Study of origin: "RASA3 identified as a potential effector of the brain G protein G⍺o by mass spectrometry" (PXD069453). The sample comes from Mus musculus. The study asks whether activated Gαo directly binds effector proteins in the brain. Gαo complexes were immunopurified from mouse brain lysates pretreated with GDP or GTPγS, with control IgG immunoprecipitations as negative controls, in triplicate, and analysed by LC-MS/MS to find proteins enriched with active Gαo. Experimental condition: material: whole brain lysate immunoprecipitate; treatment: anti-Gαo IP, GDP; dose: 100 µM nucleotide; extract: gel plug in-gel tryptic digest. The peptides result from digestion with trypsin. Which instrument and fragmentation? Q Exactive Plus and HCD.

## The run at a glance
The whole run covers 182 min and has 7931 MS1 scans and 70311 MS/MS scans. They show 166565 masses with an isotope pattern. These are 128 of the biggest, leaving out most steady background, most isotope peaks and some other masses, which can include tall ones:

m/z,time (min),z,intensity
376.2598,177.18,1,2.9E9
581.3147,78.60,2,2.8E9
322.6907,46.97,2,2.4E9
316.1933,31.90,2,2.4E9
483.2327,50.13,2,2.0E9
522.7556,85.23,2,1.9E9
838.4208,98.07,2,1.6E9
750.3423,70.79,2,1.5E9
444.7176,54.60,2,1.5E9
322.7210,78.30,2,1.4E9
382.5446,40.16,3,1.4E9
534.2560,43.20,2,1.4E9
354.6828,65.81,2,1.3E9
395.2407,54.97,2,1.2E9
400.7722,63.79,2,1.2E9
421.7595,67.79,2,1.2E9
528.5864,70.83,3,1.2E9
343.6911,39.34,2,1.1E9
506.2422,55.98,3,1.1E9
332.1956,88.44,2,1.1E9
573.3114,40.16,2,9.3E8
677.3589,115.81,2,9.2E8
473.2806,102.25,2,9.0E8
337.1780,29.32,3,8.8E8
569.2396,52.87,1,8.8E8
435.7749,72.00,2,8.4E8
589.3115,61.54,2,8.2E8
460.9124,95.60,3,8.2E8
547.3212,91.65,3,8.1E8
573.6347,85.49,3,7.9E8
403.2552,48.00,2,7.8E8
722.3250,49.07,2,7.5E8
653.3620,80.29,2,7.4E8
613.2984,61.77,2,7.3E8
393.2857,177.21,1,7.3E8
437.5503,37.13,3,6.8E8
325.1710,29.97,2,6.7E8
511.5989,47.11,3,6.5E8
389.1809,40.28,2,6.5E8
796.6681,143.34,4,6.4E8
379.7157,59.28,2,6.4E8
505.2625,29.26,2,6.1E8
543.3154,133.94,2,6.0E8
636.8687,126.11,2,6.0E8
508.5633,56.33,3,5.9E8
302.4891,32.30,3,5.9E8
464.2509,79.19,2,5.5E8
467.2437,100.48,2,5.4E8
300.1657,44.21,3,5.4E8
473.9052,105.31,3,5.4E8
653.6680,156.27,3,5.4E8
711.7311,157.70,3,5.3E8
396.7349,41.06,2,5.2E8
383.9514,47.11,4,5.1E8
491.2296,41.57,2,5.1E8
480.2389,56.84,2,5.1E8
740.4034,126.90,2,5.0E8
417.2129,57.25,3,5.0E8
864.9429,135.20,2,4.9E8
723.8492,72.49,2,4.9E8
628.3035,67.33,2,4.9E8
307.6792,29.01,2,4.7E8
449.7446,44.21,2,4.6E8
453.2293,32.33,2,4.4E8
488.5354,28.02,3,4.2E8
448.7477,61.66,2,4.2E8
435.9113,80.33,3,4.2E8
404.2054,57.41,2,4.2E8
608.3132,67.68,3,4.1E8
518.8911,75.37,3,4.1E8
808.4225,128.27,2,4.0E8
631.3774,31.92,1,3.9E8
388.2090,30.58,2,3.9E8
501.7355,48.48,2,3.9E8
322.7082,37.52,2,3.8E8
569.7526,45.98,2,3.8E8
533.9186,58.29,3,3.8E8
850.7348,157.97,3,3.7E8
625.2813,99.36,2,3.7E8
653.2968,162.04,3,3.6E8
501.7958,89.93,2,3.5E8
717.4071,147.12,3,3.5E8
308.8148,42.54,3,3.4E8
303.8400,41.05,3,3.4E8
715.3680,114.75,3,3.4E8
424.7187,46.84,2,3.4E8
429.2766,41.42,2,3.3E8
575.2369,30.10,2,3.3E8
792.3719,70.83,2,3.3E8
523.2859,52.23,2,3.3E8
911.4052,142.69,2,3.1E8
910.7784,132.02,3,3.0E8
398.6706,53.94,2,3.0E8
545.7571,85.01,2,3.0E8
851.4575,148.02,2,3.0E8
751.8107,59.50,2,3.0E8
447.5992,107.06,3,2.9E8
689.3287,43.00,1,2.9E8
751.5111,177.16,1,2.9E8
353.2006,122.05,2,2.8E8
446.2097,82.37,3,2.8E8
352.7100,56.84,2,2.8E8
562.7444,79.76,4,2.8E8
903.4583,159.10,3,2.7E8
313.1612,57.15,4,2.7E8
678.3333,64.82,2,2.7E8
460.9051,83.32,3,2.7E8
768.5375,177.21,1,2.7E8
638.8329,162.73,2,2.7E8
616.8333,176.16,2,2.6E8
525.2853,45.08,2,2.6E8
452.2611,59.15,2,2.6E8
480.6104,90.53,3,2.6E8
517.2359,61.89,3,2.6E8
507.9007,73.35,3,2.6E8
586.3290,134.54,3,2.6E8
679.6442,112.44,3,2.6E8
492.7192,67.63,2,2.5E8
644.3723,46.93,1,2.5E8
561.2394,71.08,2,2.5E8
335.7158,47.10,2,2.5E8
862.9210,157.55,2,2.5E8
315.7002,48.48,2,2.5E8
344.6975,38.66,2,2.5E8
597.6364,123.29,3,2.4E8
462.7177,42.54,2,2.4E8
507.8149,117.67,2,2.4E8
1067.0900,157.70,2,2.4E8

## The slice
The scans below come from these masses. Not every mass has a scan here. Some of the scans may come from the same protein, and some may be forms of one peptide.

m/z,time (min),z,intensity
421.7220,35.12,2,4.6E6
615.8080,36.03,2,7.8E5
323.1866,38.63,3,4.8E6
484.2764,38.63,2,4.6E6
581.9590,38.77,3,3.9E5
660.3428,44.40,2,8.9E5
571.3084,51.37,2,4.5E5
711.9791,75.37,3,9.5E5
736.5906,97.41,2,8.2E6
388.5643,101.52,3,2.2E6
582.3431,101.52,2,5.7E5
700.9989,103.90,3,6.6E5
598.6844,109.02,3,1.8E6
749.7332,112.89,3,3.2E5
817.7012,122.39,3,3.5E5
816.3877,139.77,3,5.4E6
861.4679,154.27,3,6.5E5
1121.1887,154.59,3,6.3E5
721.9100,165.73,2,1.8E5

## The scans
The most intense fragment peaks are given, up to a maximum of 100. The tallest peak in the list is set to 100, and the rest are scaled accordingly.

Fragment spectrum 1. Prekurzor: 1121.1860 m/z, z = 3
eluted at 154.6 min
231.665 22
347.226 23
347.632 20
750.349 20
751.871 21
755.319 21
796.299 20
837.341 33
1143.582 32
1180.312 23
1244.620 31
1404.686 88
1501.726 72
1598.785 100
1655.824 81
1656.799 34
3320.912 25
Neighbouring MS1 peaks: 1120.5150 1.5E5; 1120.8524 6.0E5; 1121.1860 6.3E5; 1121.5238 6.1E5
Top candidate: LDVDAYC(cam)PGDVEQELGPPPSVDEAANTLMTR at M+2
P(correct): 0.60
From: Tetratricopeptide repeat, ankyrin repeat and coiled-coil containing 2 (Tanc2, A0A140LJD2), if the peptide is right
Identified fragments:
837.341  b7+
1404.686  y13+
1501.726  y14+
1598.785  y15+
1655.824  y16+

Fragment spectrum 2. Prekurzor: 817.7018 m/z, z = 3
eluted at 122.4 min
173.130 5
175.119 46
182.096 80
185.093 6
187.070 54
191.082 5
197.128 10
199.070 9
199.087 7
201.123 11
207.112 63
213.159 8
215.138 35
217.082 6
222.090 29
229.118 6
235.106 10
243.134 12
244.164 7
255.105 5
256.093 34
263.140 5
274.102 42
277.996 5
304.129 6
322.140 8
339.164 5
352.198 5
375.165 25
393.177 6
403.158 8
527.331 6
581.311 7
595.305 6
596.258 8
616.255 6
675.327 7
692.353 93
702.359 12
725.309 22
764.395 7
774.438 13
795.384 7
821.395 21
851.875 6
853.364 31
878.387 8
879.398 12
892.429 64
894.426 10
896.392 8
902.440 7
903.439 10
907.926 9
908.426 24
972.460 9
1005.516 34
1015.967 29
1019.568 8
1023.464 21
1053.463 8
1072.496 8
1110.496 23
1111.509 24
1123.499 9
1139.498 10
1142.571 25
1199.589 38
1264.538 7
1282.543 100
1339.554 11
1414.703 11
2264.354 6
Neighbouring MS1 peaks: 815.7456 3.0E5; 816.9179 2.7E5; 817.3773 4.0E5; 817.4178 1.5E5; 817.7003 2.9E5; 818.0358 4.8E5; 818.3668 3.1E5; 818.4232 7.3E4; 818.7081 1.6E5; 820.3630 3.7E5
Top candidate: ADSFSEGDDLSQGHLAEPC(cam)FLR
P(correct): 0.99
From: Brain-enriched guanylate kinase-associated protein (Begain, Q68EF6)
Identified fragments:
175.119  y1+
187.070  b2+
256.093  b3-H2O+
274.102  b3+
304.129  SFS-H2O internal
322.140  SFS internal
403.158  b4-H2O+
595.305  y4+
675.327  y5-NH3+
692.353  y5+
764.395  y13++
821.395  y6+
892.429  y7+
907.926  y16++
972.460  y17++
1005.516  y8+
1015.967  y18++
1142.571  y9+
1199.589  y10+
1414.703  y12+

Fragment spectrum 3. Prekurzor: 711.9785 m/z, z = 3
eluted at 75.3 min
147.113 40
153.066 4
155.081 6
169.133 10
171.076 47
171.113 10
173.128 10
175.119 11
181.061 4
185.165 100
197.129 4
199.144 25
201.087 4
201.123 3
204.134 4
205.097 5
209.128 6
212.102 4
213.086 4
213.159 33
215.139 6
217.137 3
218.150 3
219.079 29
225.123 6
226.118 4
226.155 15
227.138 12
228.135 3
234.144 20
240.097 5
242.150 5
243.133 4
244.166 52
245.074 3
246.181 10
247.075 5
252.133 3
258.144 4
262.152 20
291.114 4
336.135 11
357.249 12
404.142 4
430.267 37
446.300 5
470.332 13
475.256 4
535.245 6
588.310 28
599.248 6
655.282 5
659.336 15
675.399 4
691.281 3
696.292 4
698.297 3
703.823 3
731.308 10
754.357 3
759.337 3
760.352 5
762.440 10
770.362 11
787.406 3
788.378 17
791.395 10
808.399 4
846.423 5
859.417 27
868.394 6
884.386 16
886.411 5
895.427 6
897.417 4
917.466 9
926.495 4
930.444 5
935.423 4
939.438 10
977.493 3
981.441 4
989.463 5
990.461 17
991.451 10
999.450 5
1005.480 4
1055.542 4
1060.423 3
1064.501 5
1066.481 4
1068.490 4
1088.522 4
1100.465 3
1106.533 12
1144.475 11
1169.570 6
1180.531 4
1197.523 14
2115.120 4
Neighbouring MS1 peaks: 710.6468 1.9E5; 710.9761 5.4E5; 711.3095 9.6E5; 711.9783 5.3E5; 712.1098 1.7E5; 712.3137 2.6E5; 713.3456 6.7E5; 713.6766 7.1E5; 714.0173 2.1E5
Top candidate: AVSMHEVNM(ox)EMAENDPVSK
P(correct): 0.98
From: Sodium/calcium exchanger 1 (Slc8a1, P70414)
Identified fragments:
147.113  y1+
171.113  b2+
234.144  y2+
258.144  b3+
430.267  y4+
655.282  b6+
659.336  y6+
754.357  b7+
770.362  y7-H2O+
788.378  y7+
859.417  y8+
868.394  b8+
990.461  y9+
1144.475  b10+

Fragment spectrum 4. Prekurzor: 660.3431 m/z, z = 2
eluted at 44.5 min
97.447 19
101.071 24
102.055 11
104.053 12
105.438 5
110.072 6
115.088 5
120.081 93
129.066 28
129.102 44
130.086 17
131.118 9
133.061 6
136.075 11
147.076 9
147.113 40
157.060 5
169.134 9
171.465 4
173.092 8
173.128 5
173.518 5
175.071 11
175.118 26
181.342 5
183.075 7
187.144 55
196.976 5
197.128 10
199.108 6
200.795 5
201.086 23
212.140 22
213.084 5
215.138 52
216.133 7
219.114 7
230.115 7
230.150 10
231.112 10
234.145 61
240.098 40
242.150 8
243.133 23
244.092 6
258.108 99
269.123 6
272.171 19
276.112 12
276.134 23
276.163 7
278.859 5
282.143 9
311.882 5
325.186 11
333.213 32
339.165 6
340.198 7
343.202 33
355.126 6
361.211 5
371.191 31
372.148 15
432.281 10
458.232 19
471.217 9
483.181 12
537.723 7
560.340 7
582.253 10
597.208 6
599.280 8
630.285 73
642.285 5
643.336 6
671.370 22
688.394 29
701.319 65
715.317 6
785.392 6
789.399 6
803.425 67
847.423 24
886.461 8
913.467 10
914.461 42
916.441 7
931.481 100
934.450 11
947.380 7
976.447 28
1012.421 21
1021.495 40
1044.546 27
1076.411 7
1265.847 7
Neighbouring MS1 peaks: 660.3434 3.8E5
Top candidate: SSTIQDQQVVSK
P(correct): 0.99
From: Actin-binding protein WASF3 (Wasf3, Q8VHI6)
Identified fragments:
101.071  imm Q
129.102  y1-H2O+
130.086  y1-NH3+
147.076  a2+
147.113  y1+
157.060  b2-H2O+
175.071  b2+
216.133  y2-H2O+
234.145  y2+
258.108  b3-H2O+
333.213  y3+
371.191  b4-H2O+
372.148  QDQ internal
432.281  y4+
471.217  DQQV internal
560.340  y5+
671.370  y6-NH3+
688.394  y6+
803.425  y7+
913.467  y8-H2O+
914.461  y8-NH3+
931.481  y8+

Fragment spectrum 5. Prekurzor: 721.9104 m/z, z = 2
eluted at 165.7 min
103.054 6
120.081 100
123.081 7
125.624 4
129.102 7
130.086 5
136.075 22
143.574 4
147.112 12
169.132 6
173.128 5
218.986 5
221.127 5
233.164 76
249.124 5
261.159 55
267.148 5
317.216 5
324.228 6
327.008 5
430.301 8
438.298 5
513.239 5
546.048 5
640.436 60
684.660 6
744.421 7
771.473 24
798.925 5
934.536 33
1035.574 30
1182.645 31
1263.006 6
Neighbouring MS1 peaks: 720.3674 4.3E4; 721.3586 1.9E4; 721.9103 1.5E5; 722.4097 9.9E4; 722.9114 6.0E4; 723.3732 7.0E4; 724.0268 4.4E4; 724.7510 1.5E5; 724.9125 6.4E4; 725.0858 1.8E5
Top candidate: IFFTYMPLLGLK
P(correct): 0.99
From: Acyl-CoA (8-3)-desaturase (Fads1, Q920L1)
Identified fragments:
120.081  imm F
129.102  y1-H2O+
130.086  y1-NH3+
136.075  imm Y
147.112  y1+
221.127  FT-CO internal
233.164  a2+
249.124  FT internal
261.159  b2+
317.216  y3+
324.228  PLL internal
430.301  y4+
640.436  y6+
771.473  y7+
934.536  y8+
1035.574  y9+
1182.645  y10+

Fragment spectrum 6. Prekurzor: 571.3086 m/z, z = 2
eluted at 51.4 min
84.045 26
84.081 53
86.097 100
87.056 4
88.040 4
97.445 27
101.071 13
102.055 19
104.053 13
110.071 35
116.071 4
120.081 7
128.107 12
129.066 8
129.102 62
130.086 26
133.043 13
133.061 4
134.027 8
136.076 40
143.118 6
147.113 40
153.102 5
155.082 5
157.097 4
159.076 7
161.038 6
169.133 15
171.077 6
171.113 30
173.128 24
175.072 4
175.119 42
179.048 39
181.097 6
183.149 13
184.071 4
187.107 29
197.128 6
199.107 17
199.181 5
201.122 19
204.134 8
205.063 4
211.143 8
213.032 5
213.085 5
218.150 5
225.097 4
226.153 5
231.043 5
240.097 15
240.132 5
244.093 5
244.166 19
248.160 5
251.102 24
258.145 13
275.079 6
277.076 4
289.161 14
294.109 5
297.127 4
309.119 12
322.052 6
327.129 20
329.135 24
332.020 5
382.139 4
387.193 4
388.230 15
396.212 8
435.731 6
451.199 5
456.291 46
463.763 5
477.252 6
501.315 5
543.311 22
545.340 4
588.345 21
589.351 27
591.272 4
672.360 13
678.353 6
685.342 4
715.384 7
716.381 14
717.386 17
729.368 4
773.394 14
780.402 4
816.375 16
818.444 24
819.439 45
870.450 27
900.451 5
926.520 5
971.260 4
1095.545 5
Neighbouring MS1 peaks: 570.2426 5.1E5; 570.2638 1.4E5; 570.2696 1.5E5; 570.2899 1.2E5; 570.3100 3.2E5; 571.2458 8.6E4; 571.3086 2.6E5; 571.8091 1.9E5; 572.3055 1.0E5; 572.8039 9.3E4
Top candidate: LGTPTEPTTPK
P(correct): 0.99
From: Rho GTPase-activating protein 33 (Arhgap33, Q80YF9)
Identified fragments:
84.045  imm E-H2O
84.081  imm K-NH3
86.097  imm L/I
102.055  imm E
129.102  y1-H2O+
130.086  y1-NH3+
143.118  a2+
147.113  y1+
153.102  b2-H2O+
171.113  b2+
226.153  y2-H2O+
244.166  y2+
435.731  y8++
477.252  y9-H2O++
543.311  y5+
672.360  y6+
678.353  b7-H2O+
773.394  y7+
870.450  y8+

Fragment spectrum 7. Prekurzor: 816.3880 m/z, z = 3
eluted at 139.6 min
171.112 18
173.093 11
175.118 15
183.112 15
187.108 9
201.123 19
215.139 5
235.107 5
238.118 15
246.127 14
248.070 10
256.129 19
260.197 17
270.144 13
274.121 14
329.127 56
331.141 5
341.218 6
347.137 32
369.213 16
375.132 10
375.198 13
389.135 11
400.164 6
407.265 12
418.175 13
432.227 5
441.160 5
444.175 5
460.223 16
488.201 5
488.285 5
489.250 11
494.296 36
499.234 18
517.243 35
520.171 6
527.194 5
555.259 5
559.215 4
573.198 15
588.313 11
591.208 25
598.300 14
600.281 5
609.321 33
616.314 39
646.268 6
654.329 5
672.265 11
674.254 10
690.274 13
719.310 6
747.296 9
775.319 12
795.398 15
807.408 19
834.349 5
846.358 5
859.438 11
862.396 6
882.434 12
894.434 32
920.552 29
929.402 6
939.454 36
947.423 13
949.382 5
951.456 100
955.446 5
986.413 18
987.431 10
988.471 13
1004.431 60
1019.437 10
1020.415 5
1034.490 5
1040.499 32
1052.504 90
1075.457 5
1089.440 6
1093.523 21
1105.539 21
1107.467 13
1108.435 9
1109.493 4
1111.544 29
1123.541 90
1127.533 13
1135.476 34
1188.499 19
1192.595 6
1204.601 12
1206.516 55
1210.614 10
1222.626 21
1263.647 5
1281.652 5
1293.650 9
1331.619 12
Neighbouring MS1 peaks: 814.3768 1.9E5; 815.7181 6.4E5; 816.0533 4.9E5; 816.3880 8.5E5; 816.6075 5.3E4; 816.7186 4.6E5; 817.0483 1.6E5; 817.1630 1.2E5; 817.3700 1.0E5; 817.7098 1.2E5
Top candidate: unassigned

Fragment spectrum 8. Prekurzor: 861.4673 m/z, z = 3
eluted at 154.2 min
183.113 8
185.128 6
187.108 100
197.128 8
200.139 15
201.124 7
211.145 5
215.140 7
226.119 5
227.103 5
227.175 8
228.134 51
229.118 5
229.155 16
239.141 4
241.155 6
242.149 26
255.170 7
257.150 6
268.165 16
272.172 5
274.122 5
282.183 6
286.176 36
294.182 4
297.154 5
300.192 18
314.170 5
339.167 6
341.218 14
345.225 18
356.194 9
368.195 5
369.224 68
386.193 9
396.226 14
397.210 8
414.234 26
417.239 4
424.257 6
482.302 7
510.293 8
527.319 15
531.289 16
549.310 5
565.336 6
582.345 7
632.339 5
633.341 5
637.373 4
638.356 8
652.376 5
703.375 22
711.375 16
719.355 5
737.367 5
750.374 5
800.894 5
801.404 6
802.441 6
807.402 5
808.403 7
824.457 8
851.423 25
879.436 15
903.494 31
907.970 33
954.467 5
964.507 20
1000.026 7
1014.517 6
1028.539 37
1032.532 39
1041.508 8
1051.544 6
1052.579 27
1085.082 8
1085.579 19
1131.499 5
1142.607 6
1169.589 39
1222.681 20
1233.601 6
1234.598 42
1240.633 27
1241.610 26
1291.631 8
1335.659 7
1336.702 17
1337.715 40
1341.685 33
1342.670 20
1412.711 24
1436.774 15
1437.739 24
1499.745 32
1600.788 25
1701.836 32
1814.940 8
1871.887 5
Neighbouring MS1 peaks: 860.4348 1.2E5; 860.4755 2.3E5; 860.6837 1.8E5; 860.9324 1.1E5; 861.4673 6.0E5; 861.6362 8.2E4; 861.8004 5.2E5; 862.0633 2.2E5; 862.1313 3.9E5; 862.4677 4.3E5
Top candidate: SVLNLGALLTTSATAHETVATGEGLR
P(correct): 0.99
From: Tripartite motif-containing protein 3 (Trim3, Q9R1R2)
Identified fragments:
183.113  TV-H2O internal
185.128  AL internal
187.108  b2+
197.128  LT-H2O internal
200.139  LN-CO internal
201.124  TV internal
215.140  LT internal
227.175  LL internal
228.134  LN internal
242.149  LGA internal
282.183  b3-H2O+
300.192  b3+
341.218  LNL internal
345.225  y3+
356.194  NLGA internal
396.226  b4-H2O+
397.210  b4-NH3+
414.234  b4+
510.293  b5-NH3+
527.319  b5+
531.289  y5+
632.339  y6+
637.373  b7-H2O+
638.356  b7-NH3+
703.375  y7+
750.374  y15++
800.894  y16++
802.441  y8+
851.423  y17++
903.494  y9+
907.970  y18++
964.507  y19++
1000.026  y20++
1014.517  y10-H2O+
1028.539  y21++
1032.532  y10+
1085.082  y22++
1085.579  y22++ isotope
1169.589  y11+
1240.633  y12+
1341.685  y13+
1412.711  y14+
1499.745  y15+
1600.788  y16+
1701.836  y17+
1814.940  y18+

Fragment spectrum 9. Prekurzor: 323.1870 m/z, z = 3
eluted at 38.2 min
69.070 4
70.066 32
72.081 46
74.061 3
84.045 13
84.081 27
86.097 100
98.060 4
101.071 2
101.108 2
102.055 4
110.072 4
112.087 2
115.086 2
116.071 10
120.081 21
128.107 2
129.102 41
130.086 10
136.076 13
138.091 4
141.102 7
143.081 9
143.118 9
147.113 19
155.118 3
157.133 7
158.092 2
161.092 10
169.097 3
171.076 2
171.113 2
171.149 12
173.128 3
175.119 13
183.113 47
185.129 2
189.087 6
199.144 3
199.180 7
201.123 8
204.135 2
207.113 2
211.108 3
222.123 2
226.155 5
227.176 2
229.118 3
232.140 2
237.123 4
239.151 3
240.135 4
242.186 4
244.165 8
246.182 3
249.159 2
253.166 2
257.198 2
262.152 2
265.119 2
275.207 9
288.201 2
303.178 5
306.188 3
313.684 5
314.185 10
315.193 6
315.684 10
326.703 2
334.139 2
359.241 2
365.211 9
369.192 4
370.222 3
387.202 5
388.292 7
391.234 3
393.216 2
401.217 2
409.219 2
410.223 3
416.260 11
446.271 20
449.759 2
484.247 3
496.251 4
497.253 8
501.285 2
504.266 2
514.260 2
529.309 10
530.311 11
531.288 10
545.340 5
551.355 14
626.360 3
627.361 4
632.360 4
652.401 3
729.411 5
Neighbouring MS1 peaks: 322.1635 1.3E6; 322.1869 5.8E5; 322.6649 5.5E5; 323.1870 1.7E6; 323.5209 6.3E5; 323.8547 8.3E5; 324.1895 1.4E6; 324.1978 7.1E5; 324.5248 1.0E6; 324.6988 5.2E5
Top candidate: EVSTYIKK
P(correct): 0.99
From: Elongation factor 1-alpha 1 (Eef1a1, P10126)
Identified fragments:
72.081  imm V
74.061  y1++
84.045  imm E-H2O
84.081  imm K-NH3
86.097  imm L/I
101.108  imm K
102.055  a1+
129.102  y1-H2O+
130.086  y1-NH3+
136.076  imm Y
147.113  y1+
201.123  a2+
211.108  b2-H2O+
229.118  b2+
257.198  y2-H2O+
275.207  y2+
326.703  y5++
370.222  y6++
388.292  y3+
551.355  y4+
652.401  y5+

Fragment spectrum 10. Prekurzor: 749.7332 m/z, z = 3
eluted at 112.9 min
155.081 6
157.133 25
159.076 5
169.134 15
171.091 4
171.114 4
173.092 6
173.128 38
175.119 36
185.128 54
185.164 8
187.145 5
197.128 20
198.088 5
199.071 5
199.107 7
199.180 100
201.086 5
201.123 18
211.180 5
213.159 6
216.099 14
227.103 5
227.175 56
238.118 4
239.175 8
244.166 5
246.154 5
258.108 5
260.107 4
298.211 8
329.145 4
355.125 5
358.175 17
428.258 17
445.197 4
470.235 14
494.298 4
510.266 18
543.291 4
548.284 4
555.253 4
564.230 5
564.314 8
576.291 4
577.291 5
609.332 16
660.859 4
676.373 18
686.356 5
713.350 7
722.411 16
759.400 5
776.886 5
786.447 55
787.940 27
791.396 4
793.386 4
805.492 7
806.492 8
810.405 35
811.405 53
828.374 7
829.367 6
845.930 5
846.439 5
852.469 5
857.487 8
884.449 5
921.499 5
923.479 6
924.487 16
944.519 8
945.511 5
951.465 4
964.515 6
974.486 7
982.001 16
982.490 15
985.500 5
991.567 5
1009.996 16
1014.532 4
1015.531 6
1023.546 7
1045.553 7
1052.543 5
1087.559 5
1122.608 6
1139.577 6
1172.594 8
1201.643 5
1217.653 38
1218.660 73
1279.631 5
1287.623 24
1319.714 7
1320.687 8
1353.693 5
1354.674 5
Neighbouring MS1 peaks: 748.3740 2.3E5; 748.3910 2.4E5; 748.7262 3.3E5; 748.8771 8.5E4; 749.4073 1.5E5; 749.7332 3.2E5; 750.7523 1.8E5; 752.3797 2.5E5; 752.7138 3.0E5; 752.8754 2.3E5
Top candidate: LAVPVVDHKN(deam)GTYELVYTAR at M+1
P(correct): 0.60
From: Tripartite motif-containing protein 3 (Trim3, Q9R1R2), if the peptide is right
Identified fragments:
157.133  a2+
175.119  y1+
185.128  b2+
246.154  y2+
510.266  y4+
609.332  y5+
722.411  y6+
776.886  y13++
982.001  y17++
1014.532  y8+
1015.531  y8+ isotope
1172.594  y10+
1287.623  y11+

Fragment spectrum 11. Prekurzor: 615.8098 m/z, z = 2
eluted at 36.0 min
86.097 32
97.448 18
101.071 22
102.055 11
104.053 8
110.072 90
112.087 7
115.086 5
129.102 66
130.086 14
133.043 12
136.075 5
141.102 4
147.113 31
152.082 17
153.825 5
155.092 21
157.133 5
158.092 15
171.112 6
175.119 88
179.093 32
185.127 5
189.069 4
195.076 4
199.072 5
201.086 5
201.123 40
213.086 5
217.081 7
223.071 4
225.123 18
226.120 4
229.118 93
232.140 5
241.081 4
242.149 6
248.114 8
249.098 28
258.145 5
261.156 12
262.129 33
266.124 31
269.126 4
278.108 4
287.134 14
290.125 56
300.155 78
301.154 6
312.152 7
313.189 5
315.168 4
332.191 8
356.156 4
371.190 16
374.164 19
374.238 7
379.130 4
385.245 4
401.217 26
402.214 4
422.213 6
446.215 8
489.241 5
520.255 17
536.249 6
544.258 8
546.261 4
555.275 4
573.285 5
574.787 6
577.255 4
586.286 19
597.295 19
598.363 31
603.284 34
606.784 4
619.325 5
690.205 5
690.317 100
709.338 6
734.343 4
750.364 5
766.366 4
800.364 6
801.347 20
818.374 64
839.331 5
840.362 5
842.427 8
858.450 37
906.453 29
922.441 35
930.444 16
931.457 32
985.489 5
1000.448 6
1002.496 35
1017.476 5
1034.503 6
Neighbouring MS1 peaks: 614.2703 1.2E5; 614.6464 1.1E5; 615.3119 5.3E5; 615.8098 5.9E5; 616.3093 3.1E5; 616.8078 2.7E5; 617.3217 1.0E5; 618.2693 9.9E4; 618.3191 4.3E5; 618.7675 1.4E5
Top candidate: VEALQSGGGQER
P(correct): 0.99
From: Cysteine desulfurase (Nfs1, Q9Z1J3)
Identified fragments:
86.097  imm L/I
101.071  imm Q
102.055  imm E
112.087  imm R-NH3
158.092  y1-NH3+
175.119  y1+
201.123  a2+
229.118  b2+
287.134  y2-NH3+
300.155  b3+
313.189  ALQ internal
489.241  y4+
546.261  y5+
603.284  y6+
690.317  y7+
800.364  y8-H2O+
801.347  y8-NH3+
818.374  y8+
931.457  y9+
1002.496  y10+

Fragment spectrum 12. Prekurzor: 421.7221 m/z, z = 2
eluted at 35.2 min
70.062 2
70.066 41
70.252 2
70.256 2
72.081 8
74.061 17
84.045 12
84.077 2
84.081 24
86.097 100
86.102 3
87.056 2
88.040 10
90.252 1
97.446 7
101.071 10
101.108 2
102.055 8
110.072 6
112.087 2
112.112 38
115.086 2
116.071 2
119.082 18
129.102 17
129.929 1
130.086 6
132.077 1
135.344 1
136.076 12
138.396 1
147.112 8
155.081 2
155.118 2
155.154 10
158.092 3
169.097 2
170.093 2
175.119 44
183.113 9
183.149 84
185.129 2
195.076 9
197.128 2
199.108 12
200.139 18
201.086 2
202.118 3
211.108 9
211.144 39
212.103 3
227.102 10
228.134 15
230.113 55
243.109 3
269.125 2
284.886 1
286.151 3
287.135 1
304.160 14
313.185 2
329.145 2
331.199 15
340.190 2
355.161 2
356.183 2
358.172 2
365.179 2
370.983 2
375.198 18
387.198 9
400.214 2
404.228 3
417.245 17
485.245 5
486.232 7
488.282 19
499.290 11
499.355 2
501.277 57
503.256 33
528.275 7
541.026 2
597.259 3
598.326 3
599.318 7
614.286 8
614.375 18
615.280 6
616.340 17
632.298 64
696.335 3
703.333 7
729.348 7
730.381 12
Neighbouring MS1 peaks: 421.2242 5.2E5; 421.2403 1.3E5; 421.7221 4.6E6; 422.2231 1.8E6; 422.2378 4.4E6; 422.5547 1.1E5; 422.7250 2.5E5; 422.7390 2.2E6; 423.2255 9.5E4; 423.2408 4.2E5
Top candidate: IPEQAER
P(correct): 0.45
Other candidates: IPEAQER (prob. 0.30)
The order of two neighbouring residues is in doubt.
Identified fragments under the best match:
70.066  imm P
84.045  imm E-H2O
86.097  imm L/I
101.071  imm Q
102.055  imm E
112.087  imm R-NH3
158.092  y1-NH3+
175.119  y1+
183.149  a2+
199.108  PE-CO internal
201.086  AE internal
211.144  b2+
227.102  PE internal
286.151  y2-H2O+
287.135  y2-NH3+
304.160  y2+
329.145  EQA internal
340.190  b3+
355.161  PEQ internal
358.172  y3-NH3+
365.179  y6++
375.198  y3+
485.245  y4-H2O+
486.232  y4-NH3+
503.256  y4+
614.286  y5-H2O+
632.298  y5+
729.348  y6+

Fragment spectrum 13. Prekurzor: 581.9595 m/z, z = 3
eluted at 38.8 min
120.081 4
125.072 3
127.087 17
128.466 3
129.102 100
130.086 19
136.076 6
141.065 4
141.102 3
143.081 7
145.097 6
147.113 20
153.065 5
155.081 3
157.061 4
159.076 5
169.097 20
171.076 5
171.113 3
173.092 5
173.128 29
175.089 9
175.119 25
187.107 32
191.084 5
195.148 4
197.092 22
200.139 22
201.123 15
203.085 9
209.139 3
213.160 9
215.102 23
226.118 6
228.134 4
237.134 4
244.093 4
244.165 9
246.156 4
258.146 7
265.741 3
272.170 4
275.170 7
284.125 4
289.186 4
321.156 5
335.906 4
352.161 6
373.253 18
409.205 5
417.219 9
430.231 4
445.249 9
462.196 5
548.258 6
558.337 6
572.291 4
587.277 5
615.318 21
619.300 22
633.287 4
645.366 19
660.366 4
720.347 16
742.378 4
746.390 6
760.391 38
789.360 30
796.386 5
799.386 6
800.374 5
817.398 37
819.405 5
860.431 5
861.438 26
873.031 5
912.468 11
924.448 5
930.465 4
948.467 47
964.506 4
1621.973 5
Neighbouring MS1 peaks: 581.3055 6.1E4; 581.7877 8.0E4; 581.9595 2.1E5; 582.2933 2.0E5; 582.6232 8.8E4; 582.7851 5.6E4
Top candidate: SMKDHVTKPTAMGQGR
P(correct): 0.99
From: Protein FAM131B (Fam131b, Q3TY60)
Identified fragments:
175.119  y1+
191.084  a2+
352.161  y7-NH3++
409.205  y8++
417.219  y4+
462.196  b4+
548.258  y5+
619.300  y6+
720.347  y7+
799.386  b7+
800.374  y8-NH3+
817.398  y8+

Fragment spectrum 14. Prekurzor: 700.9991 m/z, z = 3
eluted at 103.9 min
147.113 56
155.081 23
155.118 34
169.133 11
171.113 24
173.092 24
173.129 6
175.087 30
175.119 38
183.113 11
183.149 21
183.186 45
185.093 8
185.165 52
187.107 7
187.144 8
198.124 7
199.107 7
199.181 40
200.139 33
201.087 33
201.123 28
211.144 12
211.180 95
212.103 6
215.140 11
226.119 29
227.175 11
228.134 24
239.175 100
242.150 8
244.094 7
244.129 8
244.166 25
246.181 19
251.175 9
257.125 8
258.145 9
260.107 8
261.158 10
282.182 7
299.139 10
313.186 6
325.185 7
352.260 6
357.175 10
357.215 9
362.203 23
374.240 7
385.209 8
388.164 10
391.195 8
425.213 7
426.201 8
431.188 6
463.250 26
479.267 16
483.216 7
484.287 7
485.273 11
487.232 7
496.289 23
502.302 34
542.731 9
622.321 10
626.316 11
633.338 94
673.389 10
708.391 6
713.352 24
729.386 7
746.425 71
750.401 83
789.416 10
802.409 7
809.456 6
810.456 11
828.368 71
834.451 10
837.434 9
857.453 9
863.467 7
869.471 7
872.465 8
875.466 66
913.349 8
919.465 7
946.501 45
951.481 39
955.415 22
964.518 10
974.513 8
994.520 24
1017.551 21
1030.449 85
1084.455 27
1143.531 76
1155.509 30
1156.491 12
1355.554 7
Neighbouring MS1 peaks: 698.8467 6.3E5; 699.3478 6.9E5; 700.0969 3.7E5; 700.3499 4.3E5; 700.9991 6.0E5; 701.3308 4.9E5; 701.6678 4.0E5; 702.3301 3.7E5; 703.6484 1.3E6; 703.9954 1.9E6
Top candidate: KNPGVGN(deam)GDDEAAELMQQVK
P(correct): 0.85
Other candidates: KN(deam)PGVGNGDDEAAELMQQVK (prob. 0.05)
The site of the modification is ambiguous.
From: Microtubule-associated protein RP/EB family member 1 (Mapre1, Q61166)
Identified fragments under the best match:
147.113  y1+
226.119  b2-NH3+
246.181  y2+
357.215  y3-NH3+
374.240  y3+
385.209  AAEL internal
388.164  MQQ internal
426.201  PGVGN(deam) internal
479.267  b5-NH3+
484.287  y4-H2O+
485.273  y4-NH3+
487.232  MQQV internal
496.289  b5+
502.302  y4+
542.731  b11++
633.338  y5+
746.425  y6+
857.453  y7-H2O+
875.466  y7+
946.501  y8+
955.415  b10+
1017.551  y9+
1084.455  b11+
1155.509  b12+

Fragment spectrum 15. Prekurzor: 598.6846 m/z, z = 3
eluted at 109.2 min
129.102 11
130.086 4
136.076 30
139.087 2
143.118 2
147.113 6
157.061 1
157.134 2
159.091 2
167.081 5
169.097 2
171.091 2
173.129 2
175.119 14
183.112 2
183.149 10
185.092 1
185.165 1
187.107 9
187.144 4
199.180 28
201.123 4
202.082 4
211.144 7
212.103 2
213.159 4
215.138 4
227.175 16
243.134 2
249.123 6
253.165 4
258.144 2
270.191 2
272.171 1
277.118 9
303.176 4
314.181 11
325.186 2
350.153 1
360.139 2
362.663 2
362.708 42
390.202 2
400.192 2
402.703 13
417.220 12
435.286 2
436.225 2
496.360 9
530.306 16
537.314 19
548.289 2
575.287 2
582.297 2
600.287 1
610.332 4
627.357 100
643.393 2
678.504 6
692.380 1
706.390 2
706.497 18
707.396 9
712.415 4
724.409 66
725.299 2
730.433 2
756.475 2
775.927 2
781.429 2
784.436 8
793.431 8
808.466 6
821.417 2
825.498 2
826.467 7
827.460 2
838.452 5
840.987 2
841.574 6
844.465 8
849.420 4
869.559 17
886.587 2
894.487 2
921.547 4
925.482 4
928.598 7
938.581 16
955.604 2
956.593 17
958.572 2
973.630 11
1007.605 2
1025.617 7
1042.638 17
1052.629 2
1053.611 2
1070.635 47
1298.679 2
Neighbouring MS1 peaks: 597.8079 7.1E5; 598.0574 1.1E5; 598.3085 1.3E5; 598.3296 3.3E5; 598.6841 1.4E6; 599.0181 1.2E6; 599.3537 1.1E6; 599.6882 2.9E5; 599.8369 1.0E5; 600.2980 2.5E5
Top candidate: ILIRPLYSNPPLNGAR
P(correct): 0.99
From: Aspartate aminotransferase, mitochondrial (Got2, P05202)
Identified fragments:
136.076  imm Y
175.119  y1+
183.149  PL-CO internal
199.180  a2+
202.082  SN internal
211.144  PL internal
212.103  NP internal
227.175  b2+
270.191  IR internal
303.176  y3+
314.181  y6++
325.186  PLN internal
362.708  y7++
400.192  y4-NH3+
417.220  y4+
435.286  b7++
496.360  b4+
530.306  y5+
610.332  y6-NH3+
627.357  y6+
678.504  a6+
706.497  b6+
724.409  y7+
775.927  y14-NH3++
784.436  y14++
838.452  y8+
840.987  y15++
869.559  b7+
925.482  y9+
928.598  a8+
938.581  b8-H2O+
956.593  b8+
1042.638  a9+
1052.629  b9-H2O+
1053.611  b9-NH3+
1070.635  b9+
1298.679  y12+

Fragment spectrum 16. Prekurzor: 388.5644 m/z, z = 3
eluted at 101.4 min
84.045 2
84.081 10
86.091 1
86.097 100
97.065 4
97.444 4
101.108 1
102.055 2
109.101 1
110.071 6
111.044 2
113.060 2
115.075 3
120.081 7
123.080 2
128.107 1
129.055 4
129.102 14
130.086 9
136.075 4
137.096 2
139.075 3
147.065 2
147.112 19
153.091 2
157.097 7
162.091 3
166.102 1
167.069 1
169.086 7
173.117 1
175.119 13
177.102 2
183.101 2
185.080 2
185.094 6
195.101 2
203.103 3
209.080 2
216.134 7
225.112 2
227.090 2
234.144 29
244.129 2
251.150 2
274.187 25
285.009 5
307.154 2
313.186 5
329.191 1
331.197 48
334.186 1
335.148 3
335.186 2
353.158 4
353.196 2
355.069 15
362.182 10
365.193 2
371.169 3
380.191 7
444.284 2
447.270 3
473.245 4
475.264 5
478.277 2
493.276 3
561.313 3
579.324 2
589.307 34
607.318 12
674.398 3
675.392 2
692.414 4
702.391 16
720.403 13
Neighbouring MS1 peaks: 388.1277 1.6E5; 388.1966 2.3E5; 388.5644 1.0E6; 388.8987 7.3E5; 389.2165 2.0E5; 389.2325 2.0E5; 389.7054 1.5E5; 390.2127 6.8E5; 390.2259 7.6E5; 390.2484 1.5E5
Top candidate: ELHINLIPSK
P(correct): 0.99
From: Heat shock protein HSP 90-alpha (Hsp90aa1, P07901)
Identified fragments:
84.045  imm E-H2O
84.081  imm K-NH3
86.097  imm L/I
101.108  imm K
102.055  a1+
110.071  imm H
129.102  y1-H2O+
130.086  y1-NH3+
147.112  y1+
157.097  y3-H2O++
166.102  y3++
185.094  PS internal
216.134  y2-H2O+
234.144  y2+
251.150  LH internal
313.186  y3-H2O+
331.197  y3+
362.182  b3-H2O+
365.193  HIN internal
380.191  b3+
444.284  y4+
475.264  b4-H2O+
478.277  LHIN internal
493.276  b4+
579.324  a5+
589.307  b5-H2O+
607.318  b5+
702.391  b6-H2O+
720.403  b6+

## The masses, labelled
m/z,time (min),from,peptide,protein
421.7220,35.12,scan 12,IPEQAER (only a guess),-
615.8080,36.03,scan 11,VEALQSGGGQER,Nfs1
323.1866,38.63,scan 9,EVSTYIKK,Eef1a1
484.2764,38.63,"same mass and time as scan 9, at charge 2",EVSTYIKK,Eef1a1
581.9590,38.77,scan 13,SMKDHVTKPTAMGQGR,Fam131b
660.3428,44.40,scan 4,SSTIQDQQVVSK,Wasf3
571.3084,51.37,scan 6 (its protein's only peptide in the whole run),LGTPTEPTTPK,Arhgap33 (rests on one peptide)
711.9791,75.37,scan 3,AVSMHEVNM(ox)EMAENDPVSK,Slc8a1
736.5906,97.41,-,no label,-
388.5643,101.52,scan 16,ELHINLIPSK,Hsp90aa1
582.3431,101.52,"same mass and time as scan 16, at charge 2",ELHINLIPSK,Hsp90aa1
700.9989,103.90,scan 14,KNPGVGN(deam)GDDEAAELMQQVK (site uncertain),Mapre1
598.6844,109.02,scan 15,ILIRPLYSNPPLNGAR,Got2
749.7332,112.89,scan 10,LAVPVVDHKN(deam)GTYELVYTAR at M+1 (uncertain),"Trim3, if the peptide is right"
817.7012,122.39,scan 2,ADSFSEGDDLSQGHLAEPC(cam)FLR,Begain
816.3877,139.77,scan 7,no label,-
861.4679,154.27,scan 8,SVLNLGALLTTSATAHETVATGEGLR,Trim3
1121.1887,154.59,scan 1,LDVDAYC(cam)PGDVEQELGPPPSVDEAANTLMTR at M+2 (uncertain),"Tanc2, if the peptide is right"
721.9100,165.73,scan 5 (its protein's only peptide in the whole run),IFFTYMPLLGLK,Fads1 (rests on one peptide)